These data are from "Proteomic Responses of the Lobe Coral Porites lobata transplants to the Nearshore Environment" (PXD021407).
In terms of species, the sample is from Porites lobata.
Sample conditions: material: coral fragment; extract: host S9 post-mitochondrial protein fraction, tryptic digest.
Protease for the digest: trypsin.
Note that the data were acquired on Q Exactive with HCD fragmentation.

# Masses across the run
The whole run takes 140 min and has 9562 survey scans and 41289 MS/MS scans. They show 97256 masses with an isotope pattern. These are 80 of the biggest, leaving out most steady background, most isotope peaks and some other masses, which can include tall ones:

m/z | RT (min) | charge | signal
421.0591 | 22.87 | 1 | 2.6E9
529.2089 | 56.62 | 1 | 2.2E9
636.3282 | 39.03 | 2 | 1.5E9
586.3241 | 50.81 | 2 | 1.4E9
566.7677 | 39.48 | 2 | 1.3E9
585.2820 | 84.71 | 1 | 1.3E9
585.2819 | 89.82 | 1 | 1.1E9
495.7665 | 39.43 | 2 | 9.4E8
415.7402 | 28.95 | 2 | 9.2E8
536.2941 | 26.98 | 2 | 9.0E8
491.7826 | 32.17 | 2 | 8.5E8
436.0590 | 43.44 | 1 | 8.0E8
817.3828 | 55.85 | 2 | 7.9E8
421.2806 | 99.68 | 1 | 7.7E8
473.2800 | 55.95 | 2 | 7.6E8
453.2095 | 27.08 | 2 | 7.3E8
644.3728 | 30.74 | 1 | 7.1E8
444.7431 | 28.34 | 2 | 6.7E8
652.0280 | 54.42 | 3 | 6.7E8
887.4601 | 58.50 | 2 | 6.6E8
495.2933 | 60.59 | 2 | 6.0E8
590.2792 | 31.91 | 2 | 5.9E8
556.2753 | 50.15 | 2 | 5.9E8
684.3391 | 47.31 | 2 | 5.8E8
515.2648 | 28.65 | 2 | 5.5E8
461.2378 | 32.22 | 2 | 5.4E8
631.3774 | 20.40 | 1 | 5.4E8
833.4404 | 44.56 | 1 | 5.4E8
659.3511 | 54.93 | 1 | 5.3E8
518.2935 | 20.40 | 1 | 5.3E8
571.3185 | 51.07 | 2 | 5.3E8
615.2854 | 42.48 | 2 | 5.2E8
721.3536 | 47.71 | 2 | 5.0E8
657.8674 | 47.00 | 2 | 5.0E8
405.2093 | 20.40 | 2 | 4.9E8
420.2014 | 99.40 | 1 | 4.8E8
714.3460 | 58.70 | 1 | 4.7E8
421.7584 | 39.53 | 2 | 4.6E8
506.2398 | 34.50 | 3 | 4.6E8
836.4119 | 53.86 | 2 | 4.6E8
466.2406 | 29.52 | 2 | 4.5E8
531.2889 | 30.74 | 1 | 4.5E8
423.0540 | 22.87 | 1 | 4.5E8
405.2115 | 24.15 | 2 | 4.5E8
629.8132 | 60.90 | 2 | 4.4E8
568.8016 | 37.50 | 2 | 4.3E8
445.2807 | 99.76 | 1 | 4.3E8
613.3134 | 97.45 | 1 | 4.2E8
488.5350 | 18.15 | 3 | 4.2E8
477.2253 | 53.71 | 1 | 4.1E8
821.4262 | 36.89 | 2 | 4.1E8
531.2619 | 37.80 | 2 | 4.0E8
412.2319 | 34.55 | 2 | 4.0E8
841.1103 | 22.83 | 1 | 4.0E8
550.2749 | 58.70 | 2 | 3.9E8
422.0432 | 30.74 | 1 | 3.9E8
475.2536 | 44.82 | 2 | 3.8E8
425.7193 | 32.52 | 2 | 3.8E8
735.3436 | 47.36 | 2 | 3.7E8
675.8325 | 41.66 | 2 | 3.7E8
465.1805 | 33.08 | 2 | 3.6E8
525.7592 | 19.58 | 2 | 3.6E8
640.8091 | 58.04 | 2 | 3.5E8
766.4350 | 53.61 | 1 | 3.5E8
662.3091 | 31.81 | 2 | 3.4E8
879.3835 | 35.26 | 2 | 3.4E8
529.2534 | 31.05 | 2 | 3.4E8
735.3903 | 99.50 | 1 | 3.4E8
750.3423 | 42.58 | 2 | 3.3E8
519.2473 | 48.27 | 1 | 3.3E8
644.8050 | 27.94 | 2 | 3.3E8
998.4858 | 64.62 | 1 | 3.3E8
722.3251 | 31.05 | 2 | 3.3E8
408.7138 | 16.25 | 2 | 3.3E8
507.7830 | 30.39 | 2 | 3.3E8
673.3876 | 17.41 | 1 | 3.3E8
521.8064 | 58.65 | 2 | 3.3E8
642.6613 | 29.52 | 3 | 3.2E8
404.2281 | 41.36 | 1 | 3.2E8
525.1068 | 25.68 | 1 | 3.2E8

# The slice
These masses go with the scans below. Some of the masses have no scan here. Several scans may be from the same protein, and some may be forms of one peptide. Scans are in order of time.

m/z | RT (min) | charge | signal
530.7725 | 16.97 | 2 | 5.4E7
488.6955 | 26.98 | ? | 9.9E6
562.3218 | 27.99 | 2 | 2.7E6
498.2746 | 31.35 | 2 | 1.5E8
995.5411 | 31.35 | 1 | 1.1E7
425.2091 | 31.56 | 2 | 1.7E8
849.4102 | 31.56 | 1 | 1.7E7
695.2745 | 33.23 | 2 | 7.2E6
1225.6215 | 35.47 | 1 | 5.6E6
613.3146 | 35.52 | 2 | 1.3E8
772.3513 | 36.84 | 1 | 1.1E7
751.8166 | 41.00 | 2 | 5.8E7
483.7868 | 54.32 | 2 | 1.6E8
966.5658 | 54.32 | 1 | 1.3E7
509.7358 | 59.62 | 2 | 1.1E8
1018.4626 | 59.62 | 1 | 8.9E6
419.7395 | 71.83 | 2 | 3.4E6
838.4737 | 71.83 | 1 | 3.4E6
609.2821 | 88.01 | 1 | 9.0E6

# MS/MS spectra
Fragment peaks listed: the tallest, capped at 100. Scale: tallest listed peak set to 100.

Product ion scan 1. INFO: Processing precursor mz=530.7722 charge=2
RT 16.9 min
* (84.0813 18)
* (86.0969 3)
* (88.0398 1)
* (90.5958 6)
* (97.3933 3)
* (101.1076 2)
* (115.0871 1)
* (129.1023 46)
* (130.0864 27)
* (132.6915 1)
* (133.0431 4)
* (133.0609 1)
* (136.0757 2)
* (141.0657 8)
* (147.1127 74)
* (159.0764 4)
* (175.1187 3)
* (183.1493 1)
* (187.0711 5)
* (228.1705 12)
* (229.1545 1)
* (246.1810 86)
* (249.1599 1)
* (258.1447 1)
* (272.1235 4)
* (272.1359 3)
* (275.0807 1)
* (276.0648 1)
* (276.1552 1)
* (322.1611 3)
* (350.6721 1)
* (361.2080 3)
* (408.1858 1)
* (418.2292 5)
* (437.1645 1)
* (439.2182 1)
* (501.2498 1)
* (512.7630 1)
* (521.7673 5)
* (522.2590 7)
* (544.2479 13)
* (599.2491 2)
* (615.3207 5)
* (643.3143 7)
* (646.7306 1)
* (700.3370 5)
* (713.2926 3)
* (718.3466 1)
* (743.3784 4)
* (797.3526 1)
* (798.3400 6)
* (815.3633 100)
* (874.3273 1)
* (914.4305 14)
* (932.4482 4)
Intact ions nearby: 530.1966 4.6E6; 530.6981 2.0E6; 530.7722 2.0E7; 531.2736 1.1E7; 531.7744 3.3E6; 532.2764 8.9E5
Proposed peptide: RDGSQVGDVK (confidence 99%)
Peak identities:
- y1, 147.1127
- y2, 246.1810
- y3, 361.2080
- y4, 418.2292
- b2, 272.1359
- b5, 544.2479
- b6, 643.3143
- b6(2+), 322.1611
- b7, 700.3370
- b7(2+), 350.6721
- b8, 815.3633
- b8(2+), 408.1858
- b9, 914.4305
- y1-18, 129.1023
- y1-17, 130.0864
- y2-18, 228.1705
- y2-17, 229.1545
- b8-18, 797.3526
- b8-17, 798.3400
- a6, 615.3207
- parent-18(2+), 521.7673
- parent-17(2+), 522.2590
- VGD internal, 272.1235
- imm. K-17, 84.0813
- imm. D, 88.0398
- imm. K, 101.1076

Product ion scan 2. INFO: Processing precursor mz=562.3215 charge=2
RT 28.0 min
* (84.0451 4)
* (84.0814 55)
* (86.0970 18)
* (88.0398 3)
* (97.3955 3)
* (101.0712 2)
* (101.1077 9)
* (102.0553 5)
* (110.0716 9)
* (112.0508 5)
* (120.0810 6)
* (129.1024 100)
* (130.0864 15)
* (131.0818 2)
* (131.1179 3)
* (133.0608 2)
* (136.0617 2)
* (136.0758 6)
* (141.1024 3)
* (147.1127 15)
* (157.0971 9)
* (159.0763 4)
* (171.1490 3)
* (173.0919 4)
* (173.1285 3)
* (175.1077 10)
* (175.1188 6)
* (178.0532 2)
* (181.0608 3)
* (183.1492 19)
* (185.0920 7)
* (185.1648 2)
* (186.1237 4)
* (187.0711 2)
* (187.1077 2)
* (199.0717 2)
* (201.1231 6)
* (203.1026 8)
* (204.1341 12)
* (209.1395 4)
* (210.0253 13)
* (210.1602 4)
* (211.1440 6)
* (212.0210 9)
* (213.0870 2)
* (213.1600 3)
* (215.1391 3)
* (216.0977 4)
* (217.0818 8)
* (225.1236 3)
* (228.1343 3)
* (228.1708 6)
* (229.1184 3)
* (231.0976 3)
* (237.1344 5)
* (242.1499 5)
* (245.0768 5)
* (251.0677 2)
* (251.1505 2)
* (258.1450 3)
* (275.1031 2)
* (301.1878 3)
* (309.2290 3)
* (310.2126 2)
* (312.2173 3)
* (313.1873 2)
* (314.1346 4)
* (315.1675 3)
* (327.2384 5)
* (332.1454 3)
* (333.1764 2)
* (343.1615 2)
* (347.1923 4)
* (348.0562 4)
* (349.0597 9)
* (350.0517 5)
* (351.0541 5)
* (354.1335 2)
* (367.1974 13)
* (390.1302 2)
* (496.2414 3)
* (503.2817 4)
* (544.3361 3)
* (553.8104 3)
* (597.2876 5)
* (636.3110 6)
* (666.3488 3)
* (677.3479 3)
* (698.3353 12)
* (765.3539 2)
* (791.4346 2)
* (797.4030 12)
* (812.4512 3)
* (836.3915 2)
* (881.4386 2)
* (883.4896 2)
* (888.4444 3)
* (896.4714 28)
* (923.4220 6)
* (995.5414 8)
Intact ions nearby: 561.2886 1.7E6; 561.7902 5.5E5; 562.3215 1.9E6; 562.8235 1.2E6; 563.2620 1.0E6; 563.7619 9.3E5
Proposed peptide: KVVVTTEYGK (confidence 99%)
Peak identities:
- y1, 147.1127
- y2, 204.1341
- y3, 367.1974
- y4, 496.2414
- y5, 597.2876
- y6, 698.3353
- y7, 797.4030
- y8, 896.4714
- y9, 995.5414
- b2, 228.1708
- b3, 327.2384
- y1-18, 129.1024
- y1-17, 130.0864
- y2-18, 186.1237
- y2-17, 187.1077
- b2-18, 210.1602
- b2-17, 211.1440
- b3-18, 309.2290
- b3-17, 310.2126
- a1, 101.1077
- parent-17(2+), 553.8104
- TTE-18 internal, 314.1346
- TTE internal, 332.1454
- imm. E-18, 84.0451
- imm. K-17, 84.0814
- imm. E, 102.0553
- imm. Y, 136.0758

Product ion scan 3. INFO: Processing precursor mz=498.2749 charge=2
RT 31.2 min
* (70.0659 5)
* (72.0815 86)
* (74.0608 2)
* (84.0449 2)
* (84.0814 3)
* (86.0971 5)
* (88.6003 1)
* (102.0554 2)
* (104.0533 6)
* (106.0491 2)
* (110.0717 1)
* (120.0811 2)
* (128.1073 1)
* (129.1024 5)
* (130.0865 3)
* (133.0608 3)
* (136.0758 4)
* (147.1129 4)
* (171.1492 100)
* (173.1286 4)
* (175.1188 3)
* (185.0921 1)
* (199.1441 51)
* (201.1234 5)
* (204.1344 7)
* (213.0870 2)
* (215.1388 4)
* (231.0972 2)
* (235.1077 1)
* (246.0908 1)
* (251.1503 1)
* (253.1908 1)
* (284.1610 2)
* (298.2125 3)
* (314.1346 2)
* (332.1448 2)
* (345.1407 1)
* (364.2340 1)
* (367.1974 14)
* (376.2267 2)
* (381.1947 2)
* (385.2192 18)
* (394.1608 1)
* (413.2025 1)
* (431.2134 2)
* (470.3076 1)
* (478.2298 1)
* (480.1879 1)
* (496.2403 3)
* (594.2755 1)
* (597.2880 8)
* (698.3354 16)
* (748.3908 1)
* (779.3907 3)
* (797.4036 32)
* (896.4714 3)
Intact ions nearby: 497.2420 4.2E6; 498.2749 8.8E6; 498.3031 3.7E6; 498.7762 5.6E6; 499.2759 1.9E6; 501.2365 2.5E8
Relative to scan 2, the neutral mass is about 128.09 Da lighter. The peaks in common include scan 2's y1, y2, y3, y4, y5, y6, y7 and y8. Moved by the same mass: scan 2's b3 to 199.1441 (b2 here).
Proposed peptide: VVVTTEYGK (confidence 99%)
Peak identities:
- y1, 147.1129
- y2, 204.1344
- y3, 367.1974
- y4, 496.2403
- y5, 597.2880
- y6, 698.3354
- y7, 797.4036
- y8, 896.4714
- b2, 199.1441
- b3, 298.2125
- y1-18, 129.1024
- y1-17, 130.0865
- y4-18, 478.2298
- y7-18, 779.3907
- a2, 171.1492
- VT-28 internal, 173.1286
- VT internal, 201.1234
- TE-18 internal, 213.0870
- TE internal, 231.0972
- TTE-18 internal, 314.1346
- TTE internal, 332.1448
- TEY internal, 394.1608
- VTTE internal, 431.2134
- imm. V, 72.0815
- imm. T, 74.0608
- imm. E-18, 84.0449
- imm. K-17, 84.0814
- imm. E, 102.0554
- imm. Y, 136.0758

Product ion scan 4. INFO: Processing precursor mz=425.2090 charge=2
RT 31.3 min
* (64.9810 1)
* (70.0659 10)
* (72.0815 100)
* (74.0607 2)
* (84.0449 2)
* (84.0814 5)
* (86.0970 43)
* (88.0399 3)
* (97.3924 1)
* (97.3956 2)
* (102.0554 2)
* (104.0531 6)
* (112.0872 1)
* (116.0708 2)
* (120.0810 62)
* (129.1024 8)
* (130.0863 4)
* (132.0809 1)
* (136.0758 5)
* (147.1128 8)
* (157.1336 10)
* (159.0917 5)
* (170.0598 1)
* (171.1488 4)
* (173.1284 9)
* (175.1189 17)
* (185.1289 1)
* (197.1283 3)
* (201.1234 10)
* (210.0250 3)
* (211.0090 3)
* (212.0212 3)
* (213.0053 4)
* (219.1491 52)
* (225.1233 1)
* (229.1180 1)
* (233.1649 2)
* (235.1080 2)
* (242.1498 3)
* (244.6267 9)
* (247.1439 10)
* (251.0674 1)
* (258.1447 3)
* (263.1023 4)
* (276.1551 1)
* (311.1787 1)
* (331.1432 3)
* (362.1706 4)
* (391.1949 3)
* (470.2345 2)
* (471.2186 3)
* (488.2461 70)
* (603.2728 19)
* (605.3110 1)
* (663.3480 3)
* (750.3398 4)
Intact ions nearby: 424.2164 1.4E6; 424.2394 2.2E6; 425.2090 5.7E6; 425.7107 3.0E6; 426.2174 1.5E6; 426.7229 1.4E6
Proposed peptide: VFDPTDR (confidence 90%)
Peak identities:
- y1, 175.1189
- y3, 391.1949
- y4, 488.2461
- y4(2+), 244.6267
- y5, 603.2728
- y6, 750.3398
- b2, 247.1439
- b3, 362.1706
- y4-18, 470.2345
- y4-17, 471.2186
- a2, 219.1491
- FD-28 internal, 235.1080
- FD internal, 263.1023
- imm. P, 70.0659
- imm. V, 72.0815
- imm. T, 74.0607
- imm. D, 88.0399
- imm. R-17, 112.0872
- imm. F, 120.0810

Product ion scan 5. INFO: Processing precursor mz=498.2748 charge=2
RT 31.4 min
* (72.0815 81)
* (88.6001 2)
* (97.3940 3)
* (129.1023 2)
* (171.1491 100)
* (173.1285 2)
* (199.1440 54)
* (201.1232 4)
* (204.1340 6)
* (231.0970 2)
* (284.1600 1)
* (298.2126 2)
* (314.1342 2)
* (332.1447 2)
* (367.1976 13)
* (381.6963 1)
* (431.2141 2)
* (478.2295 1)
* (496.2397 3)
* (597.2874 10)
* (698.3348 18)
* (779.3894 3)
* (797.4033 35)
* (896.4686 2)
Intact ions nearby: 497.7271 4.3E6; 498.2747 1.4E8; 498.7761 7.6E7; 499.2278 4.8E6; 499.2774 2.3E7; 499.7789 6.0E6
The same precursor as scan 3 and at about the same time. The peaks in common include scan 3's b3, y2, y3, y4, y5, y6, y7 and y8.
Proposed peptide: VVVTTEYGK (confidence 99%)
Peak identities:
- y2, 204.1340
- y3, 367.1976
- y4, 496.2397
- y5, 597.2874
- y6, 698.3348
- y7, 797.4033
- y8, 896.4686
- b2, 199.1440
- b3, 298.2126
- y1-18, 129.1023
- y4-18, 478.2295
- y7-18, 779.3894
- a2, 171.1491
- VT-28 internal, 173.1285
- VT internal, 201.1232
- TE internal, 231.0970
- TTE-18 internal, 314.1342
- TTE internal, 332.1447
- VTTE internal, 431.2141
- imm. V, 72.0815

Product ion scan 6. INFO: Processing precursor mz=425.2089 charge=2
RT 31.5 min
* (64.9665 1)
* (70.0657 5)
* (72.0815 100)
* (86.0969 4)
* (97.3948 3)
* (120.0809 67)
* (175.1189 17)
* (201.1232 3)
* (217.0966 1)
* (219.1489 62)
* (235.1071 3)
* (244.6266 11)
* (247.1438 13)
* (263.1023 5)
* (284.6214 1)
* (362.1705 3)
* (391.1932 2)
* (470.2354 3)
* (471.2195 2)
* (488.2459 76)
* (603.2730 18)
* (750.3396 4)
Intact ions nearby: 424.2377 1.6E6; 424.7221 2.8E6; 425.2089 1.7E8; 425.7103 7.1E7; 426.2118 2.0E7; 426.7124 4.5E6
Same precursor as scan 4 and at about the same time. The peaks in common include that scan's b2, b3, y1, y3, y4, y4(2+), y5 and y6.
Proposed peptide: VFDPTDR (confidence 99%)
Peak identities:
- y1, 175.1189
- y3, 391.1932
- y4, 488.2459
- y4(2+), 244.6266
- y5, 603.2730
- y6, 750.3396
- b2, 247.1438
- b3, 362.1705
- y4-18, 470.2354
- y4-17, 471.2195
- a2, 219.1489
- FD-28 internal, 235.1071
- FD internal, 263.1023
- imm. P, 70.0657
- imm. V, 72.0815
- imm. F, 120.0809

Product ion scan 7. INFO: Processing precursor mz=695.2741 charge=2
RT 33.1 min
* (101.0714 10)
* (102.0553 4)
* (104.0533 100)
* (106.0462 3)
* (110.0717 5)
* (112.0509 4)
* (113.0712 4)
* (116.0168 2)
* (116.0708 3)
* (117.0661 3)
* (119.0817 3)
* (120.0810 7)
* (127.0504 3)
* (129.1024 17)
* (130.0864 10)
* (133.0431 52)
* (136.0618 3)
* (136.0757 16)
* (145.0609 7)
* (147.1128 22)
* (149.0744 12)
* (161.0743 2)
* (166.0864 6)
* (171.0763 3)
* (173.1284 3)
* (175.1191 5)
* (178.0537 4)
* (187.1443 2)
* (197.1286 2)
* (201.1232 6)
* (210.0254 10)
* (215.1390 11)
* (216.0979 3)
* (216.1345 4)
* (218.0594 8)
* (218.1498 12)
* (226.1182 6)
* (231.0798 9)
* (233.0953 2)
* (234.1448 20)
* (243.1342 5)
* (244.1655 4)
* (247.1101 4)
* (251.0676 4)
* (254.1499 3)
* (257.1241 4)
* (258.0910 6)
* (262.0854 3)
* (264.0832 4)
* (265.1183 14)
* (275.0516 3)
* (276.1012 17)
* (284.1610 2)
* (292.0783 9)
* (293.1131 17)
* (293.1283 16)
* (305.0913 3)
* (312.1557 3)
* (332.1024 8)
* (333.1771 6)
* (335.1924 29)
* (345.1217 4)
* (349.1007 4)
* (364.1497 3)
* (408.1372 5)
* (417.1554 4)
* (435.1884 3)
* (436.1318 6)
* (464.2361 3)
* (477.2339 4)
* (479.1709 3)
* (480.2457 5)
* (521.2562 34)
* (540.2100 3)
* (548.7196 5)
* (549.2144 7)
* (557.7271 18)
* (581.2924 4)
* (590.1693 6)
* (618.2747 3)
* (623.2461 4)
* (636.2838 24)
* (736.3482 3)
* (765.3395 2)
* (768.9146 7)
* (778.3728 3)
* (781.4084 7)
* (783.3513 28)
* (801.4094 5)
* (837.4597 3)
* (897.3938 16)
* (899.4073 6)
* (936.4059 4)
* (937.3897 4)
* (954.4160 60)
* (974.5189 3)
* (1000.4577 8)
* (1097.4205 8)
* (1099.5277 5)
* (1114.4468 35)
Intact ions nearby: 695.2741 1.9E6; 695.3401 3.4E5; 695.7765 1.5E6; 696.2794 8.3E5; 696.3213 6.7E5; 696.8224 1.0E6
Proposed peptide: SGMC[Carbamidomethyl]GNFDGETSK (confidence 99%)
Peak identities:
- y1, 147.1128
- y2, 234.1448
- y3, 335.1924
- y4, 464.2361
- y5, 521.2562
- y6, 636.2838
- y7, 783.3513
- y8, 897.3938
- y9, 954.4160
- y10, 1114.4468
- y10(2+), 557.7271
- y11(2+), 623.2461
- b2, 145.0609
- b3, 276.1012
- b4, 436.1318
- y1-18, 129.1024
- y1-17, 130.0864
- y2-18, 216.1345
- y6-18, 618.2747
- y7-18, 765.3395
- y9-18, 936.4059
- y9-17, 937.3897
- y10-17, 1097.4205
- y10-18(2+), 548.7196
- y10-17(2+), 549.2144
- b2-18, 127.0504
- b3-18, 258.0910
- b6-17, 590.1693
- a2, 117.0661
- a4, 408.1372
- C[Carbamidomethyl]G internal, 218.0594
- MC[Carbamidomethyl]-28 internal, 264.0832
- MC[Carbamidomethyl] internal, 292.0783
- C[Carbamidomethyl]GN internal, 332.1024
- GMC[Carbamidomethyl] internal, 349.1007
- C[Carbamidomethyl]GNF internal, 479.1709
- imm. E, 102.0553
- imm. M, 104.0533
- imm. F, 120.0810
- imm. C(cam), 133.0431

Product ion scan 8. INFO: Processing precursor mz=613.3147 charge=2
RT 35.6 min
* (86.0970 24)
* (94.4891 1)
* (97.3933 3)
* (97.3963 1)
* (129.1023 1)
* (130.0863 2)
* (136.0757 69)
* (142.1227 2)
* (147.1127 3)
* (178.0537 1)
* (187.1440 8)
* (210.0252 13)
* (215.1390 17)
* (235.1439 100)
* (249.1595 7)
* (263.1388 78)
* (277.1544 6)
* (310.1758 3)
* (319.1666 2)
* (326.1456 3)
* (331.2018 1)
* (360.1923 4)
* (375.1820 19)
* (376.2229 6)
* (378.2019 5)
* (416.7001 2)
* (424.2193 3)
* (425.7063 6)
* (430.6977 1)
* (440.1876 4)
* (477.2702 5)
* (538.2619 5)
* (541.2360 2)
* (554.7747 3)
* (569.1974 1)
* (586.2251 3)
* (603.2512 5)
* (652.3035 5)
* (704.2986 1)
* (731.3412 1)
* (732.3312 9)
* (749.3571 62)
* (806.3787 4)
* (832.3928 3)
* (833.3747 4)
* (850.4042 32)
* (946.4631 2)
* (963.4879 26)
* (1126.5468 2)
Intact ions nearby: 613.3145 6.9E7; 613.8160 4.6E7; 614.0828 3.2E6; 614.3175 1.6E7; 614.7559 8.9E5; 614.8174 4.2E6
Proposed peptide: VYITPNNNYK (confidence 99%)
Peak identities:
- y1, 147.1127
- y2, 310.1758
- y3, 424.2193
- y4, 538.2619
- y5, 652.3035
- y6, 749.3571
- y6(2+), 375.1820
- y7, 850.4042
- y7(2+), 425.7063
- y8, 963.4879
- y9, 1126.5468
- b2, 263.1388
- b3, 376.2229
- b4, 477.2702
- y1-18, 129.1023
- y1-17, 130.0863
- y6-17, 732.3312
- y7-18, 832.3928
- y7-17, 833.3747
- y7-18(2+), 416.7001
- y8-17, 946.4631
- y9-18(2+), 554.7747
- a2, 235.1439
- IT-28 internal, 187.1440
- IT internal, 215.1390
- YI-28 internal, 249.1595
- YI internal, 277.1544
- PNN internal, 326.1456
- YIT-18 internal, 360.1923
- YIT internal, 378.2019
- PNNN internal, 440.1876
- PNNNY internal, 603.2512
- imm. L/I, 86.0970
- imm. Y, 136.0757

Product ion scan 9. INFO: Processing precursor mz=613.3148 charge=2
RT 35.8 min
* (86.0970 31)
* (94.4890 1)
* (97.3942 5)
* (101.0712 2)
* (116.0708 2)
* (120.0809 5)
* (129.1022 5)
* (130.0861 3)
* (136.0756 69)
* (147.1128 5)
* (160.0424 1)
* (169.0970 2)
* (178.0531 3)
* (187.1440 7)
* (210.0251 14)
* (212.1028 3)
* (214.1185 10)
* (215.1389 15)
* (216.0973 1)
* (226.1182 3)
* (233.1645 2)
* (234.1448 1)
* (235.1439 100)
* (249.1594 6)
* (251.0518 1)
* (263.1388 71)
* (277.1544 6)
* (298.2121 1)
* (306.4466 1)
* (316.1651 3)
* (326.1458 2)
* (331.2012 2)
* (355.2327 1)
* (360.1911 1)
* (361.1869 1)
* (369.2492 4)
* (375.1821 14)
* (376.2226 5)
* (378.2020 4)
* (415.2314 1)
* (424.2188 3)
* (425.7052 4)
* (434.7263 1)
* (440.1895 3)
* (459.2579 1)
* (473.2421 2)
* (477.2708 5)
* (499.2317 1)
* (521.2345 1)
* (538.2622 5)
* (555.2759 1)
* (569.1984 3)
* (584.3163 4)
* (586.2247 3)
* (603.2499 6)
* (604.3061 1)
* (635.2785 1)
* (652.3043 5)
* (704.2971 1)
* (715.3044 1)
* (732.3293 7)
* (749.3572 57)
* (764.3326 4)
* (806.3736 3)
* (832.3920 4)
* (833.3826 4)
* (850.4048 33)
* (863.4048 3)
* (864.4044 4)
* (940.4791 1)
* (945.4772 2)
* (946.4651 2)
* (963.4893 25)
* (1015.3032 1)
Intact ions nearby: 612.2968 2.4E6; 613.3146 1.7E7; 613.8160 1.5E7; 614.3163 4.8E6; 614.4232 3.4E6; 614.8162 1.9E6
Same precursor as scan 8 and at about the same time. Shared peaks include that scan's y3, y4, y5, y6, y6(2+), y7, y7(2+) and y8.
Proposed peptide: VYITPNNNYK (confidence 99%)
Peak identities:
- y1, 147.1128
- y3, 424.2188
- y4, 538.2622
- y5, 652.3043
- y6, 749.3572
- y6(2+), 375.1821
- y7, 850.4048
- y7(2+), 425.7052
- y8, 963.4893
- b2, 263.1388
- b3, 376.2226
- b4, 477.2708
- y1-18, 129.1022
- y1-17, 130.0861
- y4-17, 521.2345
- y5-17, 635.2785
- y6-17, 732.3293
- y7-18, 832.3920
- y7-17, 833.3826
- y8-18, 945.4772
- y8-17, 946.4651
- y8-18(2+), 473.2421
- b4-18, 459.2579
- a2, 235.1439
- parent-18(2+), 604.3061
- IT-28 internal, 187.1440
- PN internal, 212.1028
- IT internal, 215.1389
- YI-28 internal, 249.1594
- YI internal, 277.1544
- PNN internal, 326.1458
- YIT-18 internal, 360.1911
- YIT internal, 378.2020
- PNNN internal, 440.1895
- PNNNY internal, 603.2499
- imm. L/I, 86.0970
- imm. Y, 136.0756

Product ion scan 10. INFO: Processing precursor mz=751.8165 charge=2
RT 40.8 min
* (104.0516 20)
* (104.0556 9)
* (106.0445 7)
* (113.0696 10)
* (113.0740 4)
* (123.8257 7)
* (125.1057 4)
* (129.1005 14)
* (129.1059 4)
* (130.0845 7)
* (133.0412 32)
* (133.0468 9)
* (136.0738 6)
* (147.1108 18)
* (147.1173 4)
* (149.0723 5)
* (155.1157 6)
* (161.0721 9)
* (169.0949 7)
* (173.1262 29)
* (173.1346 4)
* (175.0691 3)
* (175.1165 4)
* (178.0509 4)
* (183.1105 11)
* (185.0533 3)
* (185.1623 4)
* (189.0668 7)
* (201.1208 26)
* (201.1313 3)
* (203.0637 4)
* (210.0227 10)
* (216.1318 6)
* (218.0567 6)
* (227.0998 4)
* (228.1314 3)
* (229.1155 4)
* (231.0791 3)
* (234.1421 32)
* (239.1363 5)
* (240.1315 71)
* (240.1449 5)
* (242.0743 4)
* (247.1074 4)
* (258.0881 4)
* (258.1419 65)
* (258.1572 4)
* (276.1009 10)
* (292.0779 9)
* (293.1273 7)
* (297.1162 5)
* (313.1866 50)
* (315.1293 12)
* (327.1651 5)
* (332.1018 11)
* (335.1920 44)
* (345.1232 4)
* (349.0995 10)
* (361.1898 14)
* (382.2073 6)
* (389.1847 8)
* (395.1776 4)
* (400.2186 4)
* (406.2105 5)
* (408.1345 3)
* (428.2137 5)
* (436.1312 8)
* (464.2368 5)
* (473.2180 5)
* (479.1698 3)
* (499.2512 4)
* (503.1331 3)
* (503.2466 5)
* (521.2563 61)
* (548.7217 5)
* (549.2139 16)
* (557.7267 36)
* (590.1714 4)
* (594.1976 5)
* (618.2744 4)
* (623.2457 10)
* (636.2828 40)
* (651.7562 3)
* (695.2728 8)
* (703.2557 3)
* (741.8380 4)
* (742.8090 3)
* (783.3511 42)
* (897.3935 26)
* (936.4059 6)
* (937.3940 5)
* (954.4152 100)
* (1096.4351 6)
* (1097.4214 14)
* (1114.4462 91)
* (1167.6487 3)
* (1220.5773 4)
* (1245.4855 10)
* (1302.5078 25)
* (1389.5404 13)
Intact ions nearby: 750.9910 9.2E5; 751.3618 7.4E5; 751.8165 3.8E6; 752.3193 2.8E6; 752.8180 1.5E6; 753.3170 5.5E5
Compared with scan 7, the neutral mass is about 113.08 Da heavier. Shared peaks include that scan's y5, y6, y7, y8, y9, y10, y10(2+) and y11(2+). Moved by the same mass: that scan's b2 to 258.1419 (b3 here), b3 to 389.1847 (b4 here), b4 to 549.2139 (b5 here).
Proposed peptide: LSGMC[Carbamidomethyl]GNFDGETSK (confidence 99%)
Peak identities:
- y1, 147.1108
- y2, 234.1421
- y3, 335.1920
- y4, 464.2368
- y5, 521.2563
- y6, 636.2828
- y7, 783.3511
- y8, 897.3935
- y9, 954.4152
- y10, 1114.4462
- y10(2+), 557.7267
- y11, 1245.4855
- y11(2+), 623.2457
- y12, 1302.5078
- y12(2+), 651.7562
- y13, 1389.5404
- y13(2+), 695.2728
- b2, 201.1208
- b3, 258.1419
- b4, 389.1847
- b5, 549.2139
- y1-18, 129.1005
- y1-17, 130.0845
- y2-18, 216.1318
- y5-18, 503.2466
- y6-18, 618.2744
- y9-18, 936.4059
- y9-17, 937.3940
- y10-18, 1096.4351
- y10-17, 1097.4214
- y10-18(2+), 548.7217
- b2-18, 183.1105
- b3-18, 240.1315
- b7-17, 703.2557
- a2, 173.1262
- a4, 361.1898
- parent-18(2+), 742.8090
- SGM-18 internal, 258.0881
- SGM internal, 276.1009
- MC[Carbamidomethyl] internal, 292.0779
- C[Carbamidomethyl]GN internal, 332.1018
- GMC[Carbamidomethyl] internal, 349.0995
- SGMC[Carbamidomethyl] internal, 436.1312
- C[Carbamidomethyl]GNF internal, 479.1698
- imm. M, 104.0516
- imm. C(cam), 133.0412

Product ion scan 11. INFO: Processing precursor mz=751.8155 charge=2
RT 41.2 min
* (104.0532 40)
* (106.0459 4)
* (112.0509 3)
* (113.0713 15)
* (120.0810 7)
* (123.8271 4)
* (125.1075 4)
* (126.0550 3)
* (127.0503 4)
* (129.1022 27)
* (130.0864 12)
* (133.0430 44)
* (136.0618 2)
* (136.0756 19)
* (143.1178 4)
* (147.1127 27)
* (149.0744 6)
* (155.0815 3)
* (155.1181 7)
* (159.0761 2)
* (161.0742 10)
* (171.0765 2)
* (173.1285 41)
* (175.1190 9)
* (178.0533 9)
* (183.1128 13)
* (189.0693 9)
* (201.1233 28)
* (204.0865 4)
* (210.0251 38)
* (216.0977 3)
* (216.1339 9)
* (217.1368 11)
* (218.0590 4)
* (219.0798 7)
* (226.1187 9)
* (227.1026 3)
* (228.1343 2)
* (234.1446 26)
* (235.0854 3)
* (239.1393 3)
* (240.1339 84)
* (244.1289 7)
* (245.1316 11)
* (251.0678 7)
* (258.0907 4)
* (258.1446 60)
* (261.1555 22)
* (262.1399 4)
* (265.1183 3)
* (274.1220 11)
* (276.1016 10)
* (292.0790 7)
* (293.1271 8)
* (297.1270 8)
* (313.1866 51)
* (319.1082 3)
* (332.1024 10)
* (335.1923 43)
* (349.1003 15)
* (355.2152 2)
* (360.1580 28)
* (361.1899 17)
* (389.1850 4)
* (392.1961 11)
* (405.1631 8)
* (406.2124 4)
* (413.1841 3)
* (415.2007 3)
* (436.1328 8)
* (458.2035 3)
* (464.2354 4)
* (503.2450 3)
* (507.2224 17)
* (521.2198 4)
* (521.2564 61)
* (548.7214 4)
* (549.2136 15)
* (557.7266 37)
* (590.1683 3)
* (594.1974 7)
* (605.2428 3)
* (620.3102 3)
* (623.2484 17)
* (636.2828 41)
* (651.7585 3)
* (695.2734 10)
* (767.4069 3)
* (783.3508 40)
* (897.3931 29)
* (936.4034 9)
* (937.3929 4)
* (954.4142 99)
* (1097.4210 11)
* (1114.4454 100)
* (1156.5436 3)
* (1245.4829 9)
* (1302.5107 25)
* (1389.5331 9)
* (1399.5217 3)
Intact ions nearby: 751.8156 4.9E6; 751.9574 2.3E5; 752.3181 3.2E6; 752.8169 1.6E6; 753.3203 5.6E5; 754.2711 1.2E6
The same precursor as scan 10 and at about the same time. The peaks in common include that scan's y10, y10(2+), y11, y11(2+), y12, y12(2+), y13 and y13(2+).
Proposed peptide: LSGMC[Carbamidomethyl]GNFDGETSK (confidence 99%)
Peak identities:
- y1, 147.1127
- y2, 234.1446
- y3, 335.1923
- y4, 464.2354
- y5, 521.2564
- y6, 636.2828
- y7, 783.3508
- y8, 897.3931
- y9, 954.4142
- y10, 1114.4454
- y10(2+), 557.7266
- y11, 1245.4829
- y11(2+), 623.2484
- y12, 1302.5107
- y12(2+), 651.7585
- y13, 1389.5331
- y13(2+), 695.2734
- b2, 201.1233
- b3, 258.1446
- b4, 389.1850
- b5, 549.2136
- y1-18, 129.1022
- y1-17, 130.0864
- y2-18, 216.1339
- y5-18, 503.2450
- y9-18, 936.4034
- y9-17, 937.3929
- y10-17, 1097.4210
- y10-18(2+), 548.7214
- b2-18, 183.1128
- b3-18, 240.1339
- a2, 173.1285
- a4, 361.1899
- a5, 521.2198
- GM-28 internal, 161.0742
- GM internal, 189.0693
- C[Carbamidomethyl]G internal, 218.0590
- SGM-18 internal, 258.0907
- SGM internal, 276.1016
- MC[Carbamidomethyl] internal, 292.0790
- C[Carbamidomethyl]GN internal, 332.1024
- GMC[Carbamidomethyl] internal, 349.1003
- SGMC[Carbamidomethyl] internal, 436.1328
- imm. M, 104.0532
- imm. F, 120.0810
- imm. C(cam), 133.0430

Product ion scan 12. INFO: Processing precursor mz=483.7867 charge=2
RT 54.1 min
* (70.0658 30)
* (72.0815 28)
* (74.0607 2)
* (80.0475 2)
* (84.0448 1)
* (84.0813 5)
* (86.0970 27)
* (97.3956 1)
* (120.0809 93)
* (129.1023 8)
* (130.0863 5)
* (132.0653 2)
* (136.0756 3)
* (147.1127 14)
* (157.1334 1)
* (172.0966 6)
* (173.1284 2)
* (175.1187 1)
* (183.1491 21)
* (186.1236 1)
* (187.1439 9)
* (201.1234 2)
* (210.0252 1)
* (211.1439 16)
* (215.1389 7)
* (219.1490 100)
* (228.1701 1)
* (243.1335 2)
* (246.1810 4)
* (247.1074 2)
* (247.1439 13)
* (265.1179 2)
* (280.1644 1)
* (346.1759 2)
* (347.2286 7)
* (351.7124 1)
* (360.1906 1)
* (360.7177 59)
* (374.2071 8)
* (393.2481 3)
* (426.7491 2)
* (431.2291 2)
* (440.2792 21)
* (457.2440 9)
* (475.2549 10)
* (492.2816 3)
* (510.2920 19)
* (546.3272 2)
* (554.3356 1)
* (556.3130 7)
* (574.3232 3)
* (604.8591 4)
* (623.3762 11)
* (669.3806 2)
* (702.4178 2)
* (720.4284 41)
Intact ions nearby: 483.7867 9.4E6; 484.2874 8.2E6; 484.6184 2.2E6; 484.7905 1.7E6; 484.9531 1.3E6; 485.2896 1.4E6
Proposed peptide: FVPLYTVK (confidence 99%)
Peak identities:
- y1, 147.1127
- y2, 246.1810
- y3, 347.2286
- y4, 510.2920
- y5, 623.3762
- y6, 720.4284
- y6(2+), 360.7177
- b2, 247.1439
- y1-18, 129.1023
- y1-17, 130.0863
- y2-18, 228.1701
- y4-18, 492.2816
- y6-18, 702.4178
- y6-18(2+), 351.7124
- a2, 219.1490
- TV-28 internal, 173.1284
- PL-28 internal, 183.1491
- TV internal, 201.1234
- PL internal, 211.1439
- YT-18 internal, 247.1074
- YT internal, 265.1179
- PLY internal, 374.2071
- PLYT internal, 475.2549
- PLYTV internal, 574.3232
- imm. P, 70.0658
- imm. V, 72.0815
- imm. T, 74.0607
- imm. K-17, 84.0813
- imm. L/I, 86.0970
- imm. F, 120.0809
- imm. Y, 136.0756

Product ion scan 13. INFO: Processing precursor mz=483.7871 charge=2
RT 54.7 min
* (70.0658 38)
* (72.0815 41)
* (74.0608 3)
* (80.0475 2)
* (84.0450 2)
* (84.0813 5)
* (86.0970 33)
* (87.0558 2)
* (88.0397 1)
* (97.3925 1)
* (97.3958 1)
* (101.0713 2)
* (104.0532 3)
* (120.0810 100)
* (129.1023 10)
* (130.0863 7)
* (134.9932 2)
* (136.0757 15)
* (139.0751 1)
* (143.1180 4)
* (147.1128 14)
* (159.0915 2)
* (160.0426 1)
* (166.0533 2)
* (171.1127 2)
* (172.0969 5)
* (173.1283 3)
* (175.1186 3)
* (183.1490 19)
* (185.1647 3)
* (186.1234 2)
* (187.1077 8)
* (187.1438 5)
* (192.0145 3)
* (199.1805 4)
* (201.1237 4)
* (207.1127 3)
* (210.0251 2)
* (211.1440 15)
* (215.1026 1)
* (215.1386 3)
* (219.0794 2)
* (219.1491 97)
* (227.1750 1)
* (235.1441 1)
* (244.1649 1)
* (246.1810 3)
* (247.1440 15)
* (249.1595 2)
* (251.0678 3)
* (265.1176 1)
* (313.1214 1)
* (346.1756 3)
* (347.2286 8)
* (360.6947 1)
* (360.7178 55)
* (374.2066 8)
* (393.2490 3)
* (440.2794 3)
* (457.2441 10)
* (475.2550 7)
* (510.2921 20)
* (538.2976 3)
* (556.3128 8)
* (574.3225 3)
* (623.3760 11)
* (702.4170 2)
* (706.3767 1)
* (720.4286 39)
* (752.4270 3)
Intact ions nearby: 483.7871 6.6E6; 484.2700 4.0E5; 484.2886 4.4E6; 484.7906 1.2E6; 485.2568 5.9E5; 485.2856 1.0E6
The same precursor as scan 12. The peaks in common include scan 12's b2, y1, y2, y3, y4, y5, y6 and y6(2+).
Proposed peptide: FVPLYTVK (confidence 99%)
Peak identities:
- y1, 147.1128
- y2, 246.1810
- y3, 347.2286
- y4, 510.2921
- y5, 623.3760
- y6, 720.4286
- y6(2+), 360.7178
- b2, 247.1440
- y1-18, 129.1023
- y1-17, 130.0863
- y6-18, 702.4170
- a2, 219.1491
- TV-28 internal, 173.1283
- PL-28 internal, 183.1490
- TV internal, 201.1237
- PL internal, 211.1440
- YT internal, 265.1176
- PLY internal, 374.2066
- PLYT internal, 475.2550
- PLYTV internal, 574.3225
- imm. P, 70.0658
- imm. V, 72.0815
- imm. T, 74.0608
- imm. K-17, 84.0813
- imm. L/I, 86.0970
- imm. F, 120.0810
- imm. Y, 136.0757

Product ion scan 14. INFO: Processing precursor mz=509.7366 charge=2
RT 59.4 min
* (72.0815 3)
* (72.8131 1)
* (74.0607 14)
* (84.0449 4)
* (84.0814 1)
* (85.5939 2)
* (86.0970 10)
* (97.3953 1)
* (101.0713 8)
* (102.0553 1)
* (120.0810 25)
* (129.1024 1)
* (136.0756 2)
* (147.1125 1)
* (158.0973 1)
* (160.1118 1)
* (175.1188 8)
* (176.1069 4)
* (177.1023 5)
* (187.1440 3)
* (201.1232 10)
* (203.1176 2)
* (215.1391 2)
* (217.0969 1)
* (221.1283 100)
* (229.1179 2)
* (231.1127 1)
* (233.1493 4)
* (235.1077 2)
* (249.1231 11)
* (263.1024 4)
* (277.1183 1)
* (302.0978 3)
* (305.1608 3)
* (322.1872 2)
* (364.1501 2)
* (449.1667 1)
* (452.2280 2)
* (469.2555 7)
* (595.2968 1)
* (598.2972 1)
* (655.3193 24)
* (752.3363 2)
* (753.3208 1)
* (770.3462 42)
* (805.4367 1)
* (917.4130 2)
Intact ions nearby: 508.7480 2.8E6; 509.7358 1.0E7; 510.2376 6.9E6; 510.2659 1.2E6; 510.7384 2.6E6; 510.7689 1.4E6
Proposed peptide: TFDGEFFR (confidence 99%)
Peak identities:
- y1, 175.1188
- y2, 322.1872
- y3, 469.2555
- y4, 598.2972
- y5, 655.3193
- y6, 770.3462
- y7, 917.4130
- b2, 249.1231
- b3, 364.1501
- y2-17, 305.1608
- y3-17, 452.2280
- y6-18, 752.3363
- y6-17, 753.3208
- b2-18, 231.1127
- a1, 74.0607
- a2, 221.1283
- FD-28 internal, 235.1077
- FD internal, 263.1024
- EF internal, 277.1183
- DGE internal, 302.0978
- FDGE internal, 449.1667
- imm. E-18, 84.0449
- imm. E, 102.0553
- imm. F, 120.0810

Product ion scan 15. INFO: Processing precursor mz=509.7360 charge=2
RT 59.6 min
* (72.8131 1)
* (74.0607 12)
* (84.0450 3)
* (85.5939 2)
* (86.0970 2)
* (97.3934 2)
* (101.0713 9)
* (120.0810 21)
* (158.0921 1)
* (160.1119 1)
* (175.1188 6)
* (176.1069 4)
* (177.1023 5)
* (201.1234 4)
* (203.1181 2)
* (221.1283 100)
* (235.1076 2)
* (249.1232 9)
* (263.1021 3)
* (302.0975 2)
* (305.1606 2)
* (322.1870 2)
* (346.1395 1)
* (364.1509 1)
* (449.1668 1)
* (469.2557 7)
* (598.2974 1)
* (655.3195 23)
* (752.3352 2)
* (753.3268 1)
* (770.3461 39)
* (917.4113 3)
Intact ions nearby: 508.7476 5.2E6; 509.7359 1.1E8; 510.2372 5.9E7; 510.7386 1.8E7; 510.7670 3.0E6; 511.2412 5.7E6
The same precursor as scan 14 and at about the same time. Shared peaks include that scan's b3, y1, y2, y3, y4, y5, y6 and y7.
Proposed peptide: TFDGEFFR (confidence 99%)
Peak identities:
- y1, 175.1188
- y2, 322.1870
- y3, 469.2557
- y4, 598.2974
- y5, 655.3195
- y6, 770.3461
- y7, 917.4113
- b2, 249.1232
- b3, 364.1509
- y1-17, 158.0921
- y2-17, 305.1606
- y6-18, 752.3352
- y6-17, 753.3268
- b3-18, 346.1395
- a1, 74.0607
- a2, 221.1283
- FD-28 internal, 235.1076
- FD internal, 263.1021
- DGE internal, 302.0975
- FDGE internal, 449.1668
- imm. E-18, 84.0450
- imm. F, 120.0810

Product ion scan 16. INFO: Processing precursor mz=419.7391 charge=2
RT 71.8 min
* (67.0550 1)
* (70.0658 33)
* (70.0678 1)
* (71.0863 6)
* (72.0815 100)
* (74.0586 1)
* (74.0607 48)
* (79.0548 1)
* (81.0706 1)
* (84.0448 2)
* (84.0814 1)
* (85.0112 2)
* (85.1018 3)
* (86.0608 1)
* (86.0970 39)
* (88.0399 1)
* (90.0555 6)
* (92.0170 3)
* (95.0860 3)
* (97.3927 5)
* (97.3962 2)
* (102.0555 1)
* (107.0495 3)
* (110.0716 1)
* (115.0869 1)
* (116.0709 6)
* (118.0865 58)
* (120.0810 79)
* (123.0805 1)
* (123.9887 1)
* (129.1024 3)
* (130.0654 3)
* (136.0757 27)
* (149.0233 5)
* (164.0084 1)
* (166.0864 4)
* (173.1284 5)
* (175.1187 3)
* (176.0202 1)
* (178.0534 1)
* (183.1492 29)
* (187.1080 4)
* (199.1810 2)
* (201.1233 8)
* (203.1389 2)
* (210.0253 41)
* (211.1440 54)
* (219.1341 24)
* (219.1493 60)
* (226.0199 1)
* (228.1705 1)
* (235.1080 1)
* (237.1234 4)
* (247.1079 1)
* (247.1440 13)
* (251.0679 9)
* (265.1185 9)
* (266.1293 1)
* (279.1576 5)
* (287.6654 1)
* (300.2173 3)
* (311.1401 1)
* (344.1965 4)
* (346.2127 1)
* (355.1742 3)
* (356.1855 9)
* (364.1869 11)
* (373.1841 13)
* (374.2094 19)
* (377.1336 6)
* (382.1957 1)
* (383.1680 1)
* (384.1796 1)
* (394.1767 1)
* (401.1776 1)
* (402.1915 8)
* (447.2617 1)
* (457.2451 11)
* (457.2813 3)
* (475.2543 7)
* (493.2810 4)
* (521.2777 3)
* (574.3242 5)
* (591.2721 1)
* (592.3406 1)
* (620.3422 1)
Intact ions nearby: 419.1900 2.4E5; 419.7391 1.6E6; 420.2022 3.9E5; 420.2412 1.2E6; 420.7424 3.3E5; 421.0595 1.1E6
Against scan 12, this peptide measures about 128.10 Da lighter. The peaks in common include that scan's b2. Moved by the same mass: that scan's y2 to 118.0865 (y1 here), y3 to 219.1341 (y2 here), y4 to 382.1957 (y3 here), y6 to 592.3406 (y5 here).
Proposed peptide: FVPLYTV (confidence 90%)
Peak identities:
- y1, 118.0865
- y2, 219.1341
- y3, 382.1957
- y5, 592.3406
- b2, 247.1440
- b3, 344.1965
- b4, 457.2813
- b5, 620.3422
- y2-18, 201.1233
- y3-18, 364.1869
- y5-18, 574.3242
- a2, 219.1493
- PL-28 internal, 183.1492
- PL internal, 211.1440
- YT-28 internal, 237.1234
- YT-18 internal, 247.1079
- YT internal, 265.1185
- PLY internal, 374.2094
- PLYT internal, 475.2543
- imm. P, 70.0658
- imm. V, 72.0815
- imm. T, 74.0607
- imm. L/I, 86.0970
- imm. F, 120.0810
- imm. Y, 136.0757

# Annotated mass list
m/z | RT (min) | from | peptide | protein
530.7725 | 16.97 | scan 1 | RDGSQVGDVK | Uncharacterized protein (A0ABN8NZN7)
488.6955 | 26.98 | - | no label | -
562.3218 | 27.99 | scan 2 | KVVVTTEYGK | Uncharacterized protein (A0ABN8NZN7)
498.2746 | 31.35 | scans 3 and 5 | VVVTTEYGK | Uncharacterized protein (A0ABN8NZN7)
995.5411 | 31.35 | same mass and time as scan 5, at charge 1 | VVVTTEYGK | Uncharacterized protein (A0ABN8NZN7)
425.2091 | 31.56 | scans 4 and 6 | VFDPTDR | Uncharacterized protein (A0ABN8NZN7)
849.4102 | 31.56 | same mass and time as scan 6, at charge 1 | VFDPTDR | Uncharacterized protein (A0ABN8NZN7)
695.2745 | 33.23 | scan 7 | SGMC[Carbamidomethyl]GNFDGETSK | Uncharacterized protein (A0ABN8NZN7)
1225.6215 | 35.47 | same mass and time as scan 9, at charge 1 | VYITPNNNYK | Uncharacterized protein (A0ABN8NZN7)
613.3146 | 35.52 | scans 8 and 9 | VYITPNNNYK | Uncharacterized protein (A0ABN8NZN7)
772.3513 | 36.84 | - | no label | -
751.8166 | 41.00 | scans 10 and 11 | LSGMC[Carbamidomethyl]GNFDGETSK | Uncharacterized protein (A0ABN8NZN7)
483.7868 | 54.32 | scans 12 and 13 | FVPLYTVK | Uncharacterized protein (A0ABN8NZN7)
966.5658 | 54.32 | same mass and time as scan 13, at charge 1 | FVPLYTVK | Uncharacterized protein (A0ABN8NZN7)
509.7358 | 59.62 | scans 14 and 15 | TFDGEFFR | Uncharacterized protein (A0ABN8NZN7)
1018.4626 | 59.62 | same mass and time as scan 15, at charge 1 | TFDGEFFR | Uncharacterized protein (A0ABN8NZN7)
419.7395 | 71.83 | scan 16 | FVPLYTV | Uncharacterized protein (A0ABN8NZN7)
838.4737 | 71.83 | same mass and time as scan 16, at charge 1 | FVPLYTV | Uncharacterized protein (A0ABN8NZN7)
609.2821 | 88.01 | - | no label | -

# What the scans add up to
- Scans 1, 2, 3, 4, 5, 6, 7, 8, 9, 10, 11, 12, 13, 14, 15 and 16: 10 peptides of Uncharacterized protein (PLOB_00033580, A0ABN8NZN7). These scans cover residues 963-970, 1009-1018, 1067-1081, 1088-1097, 1102-1115 and 1120-1129 of its 1965 residues.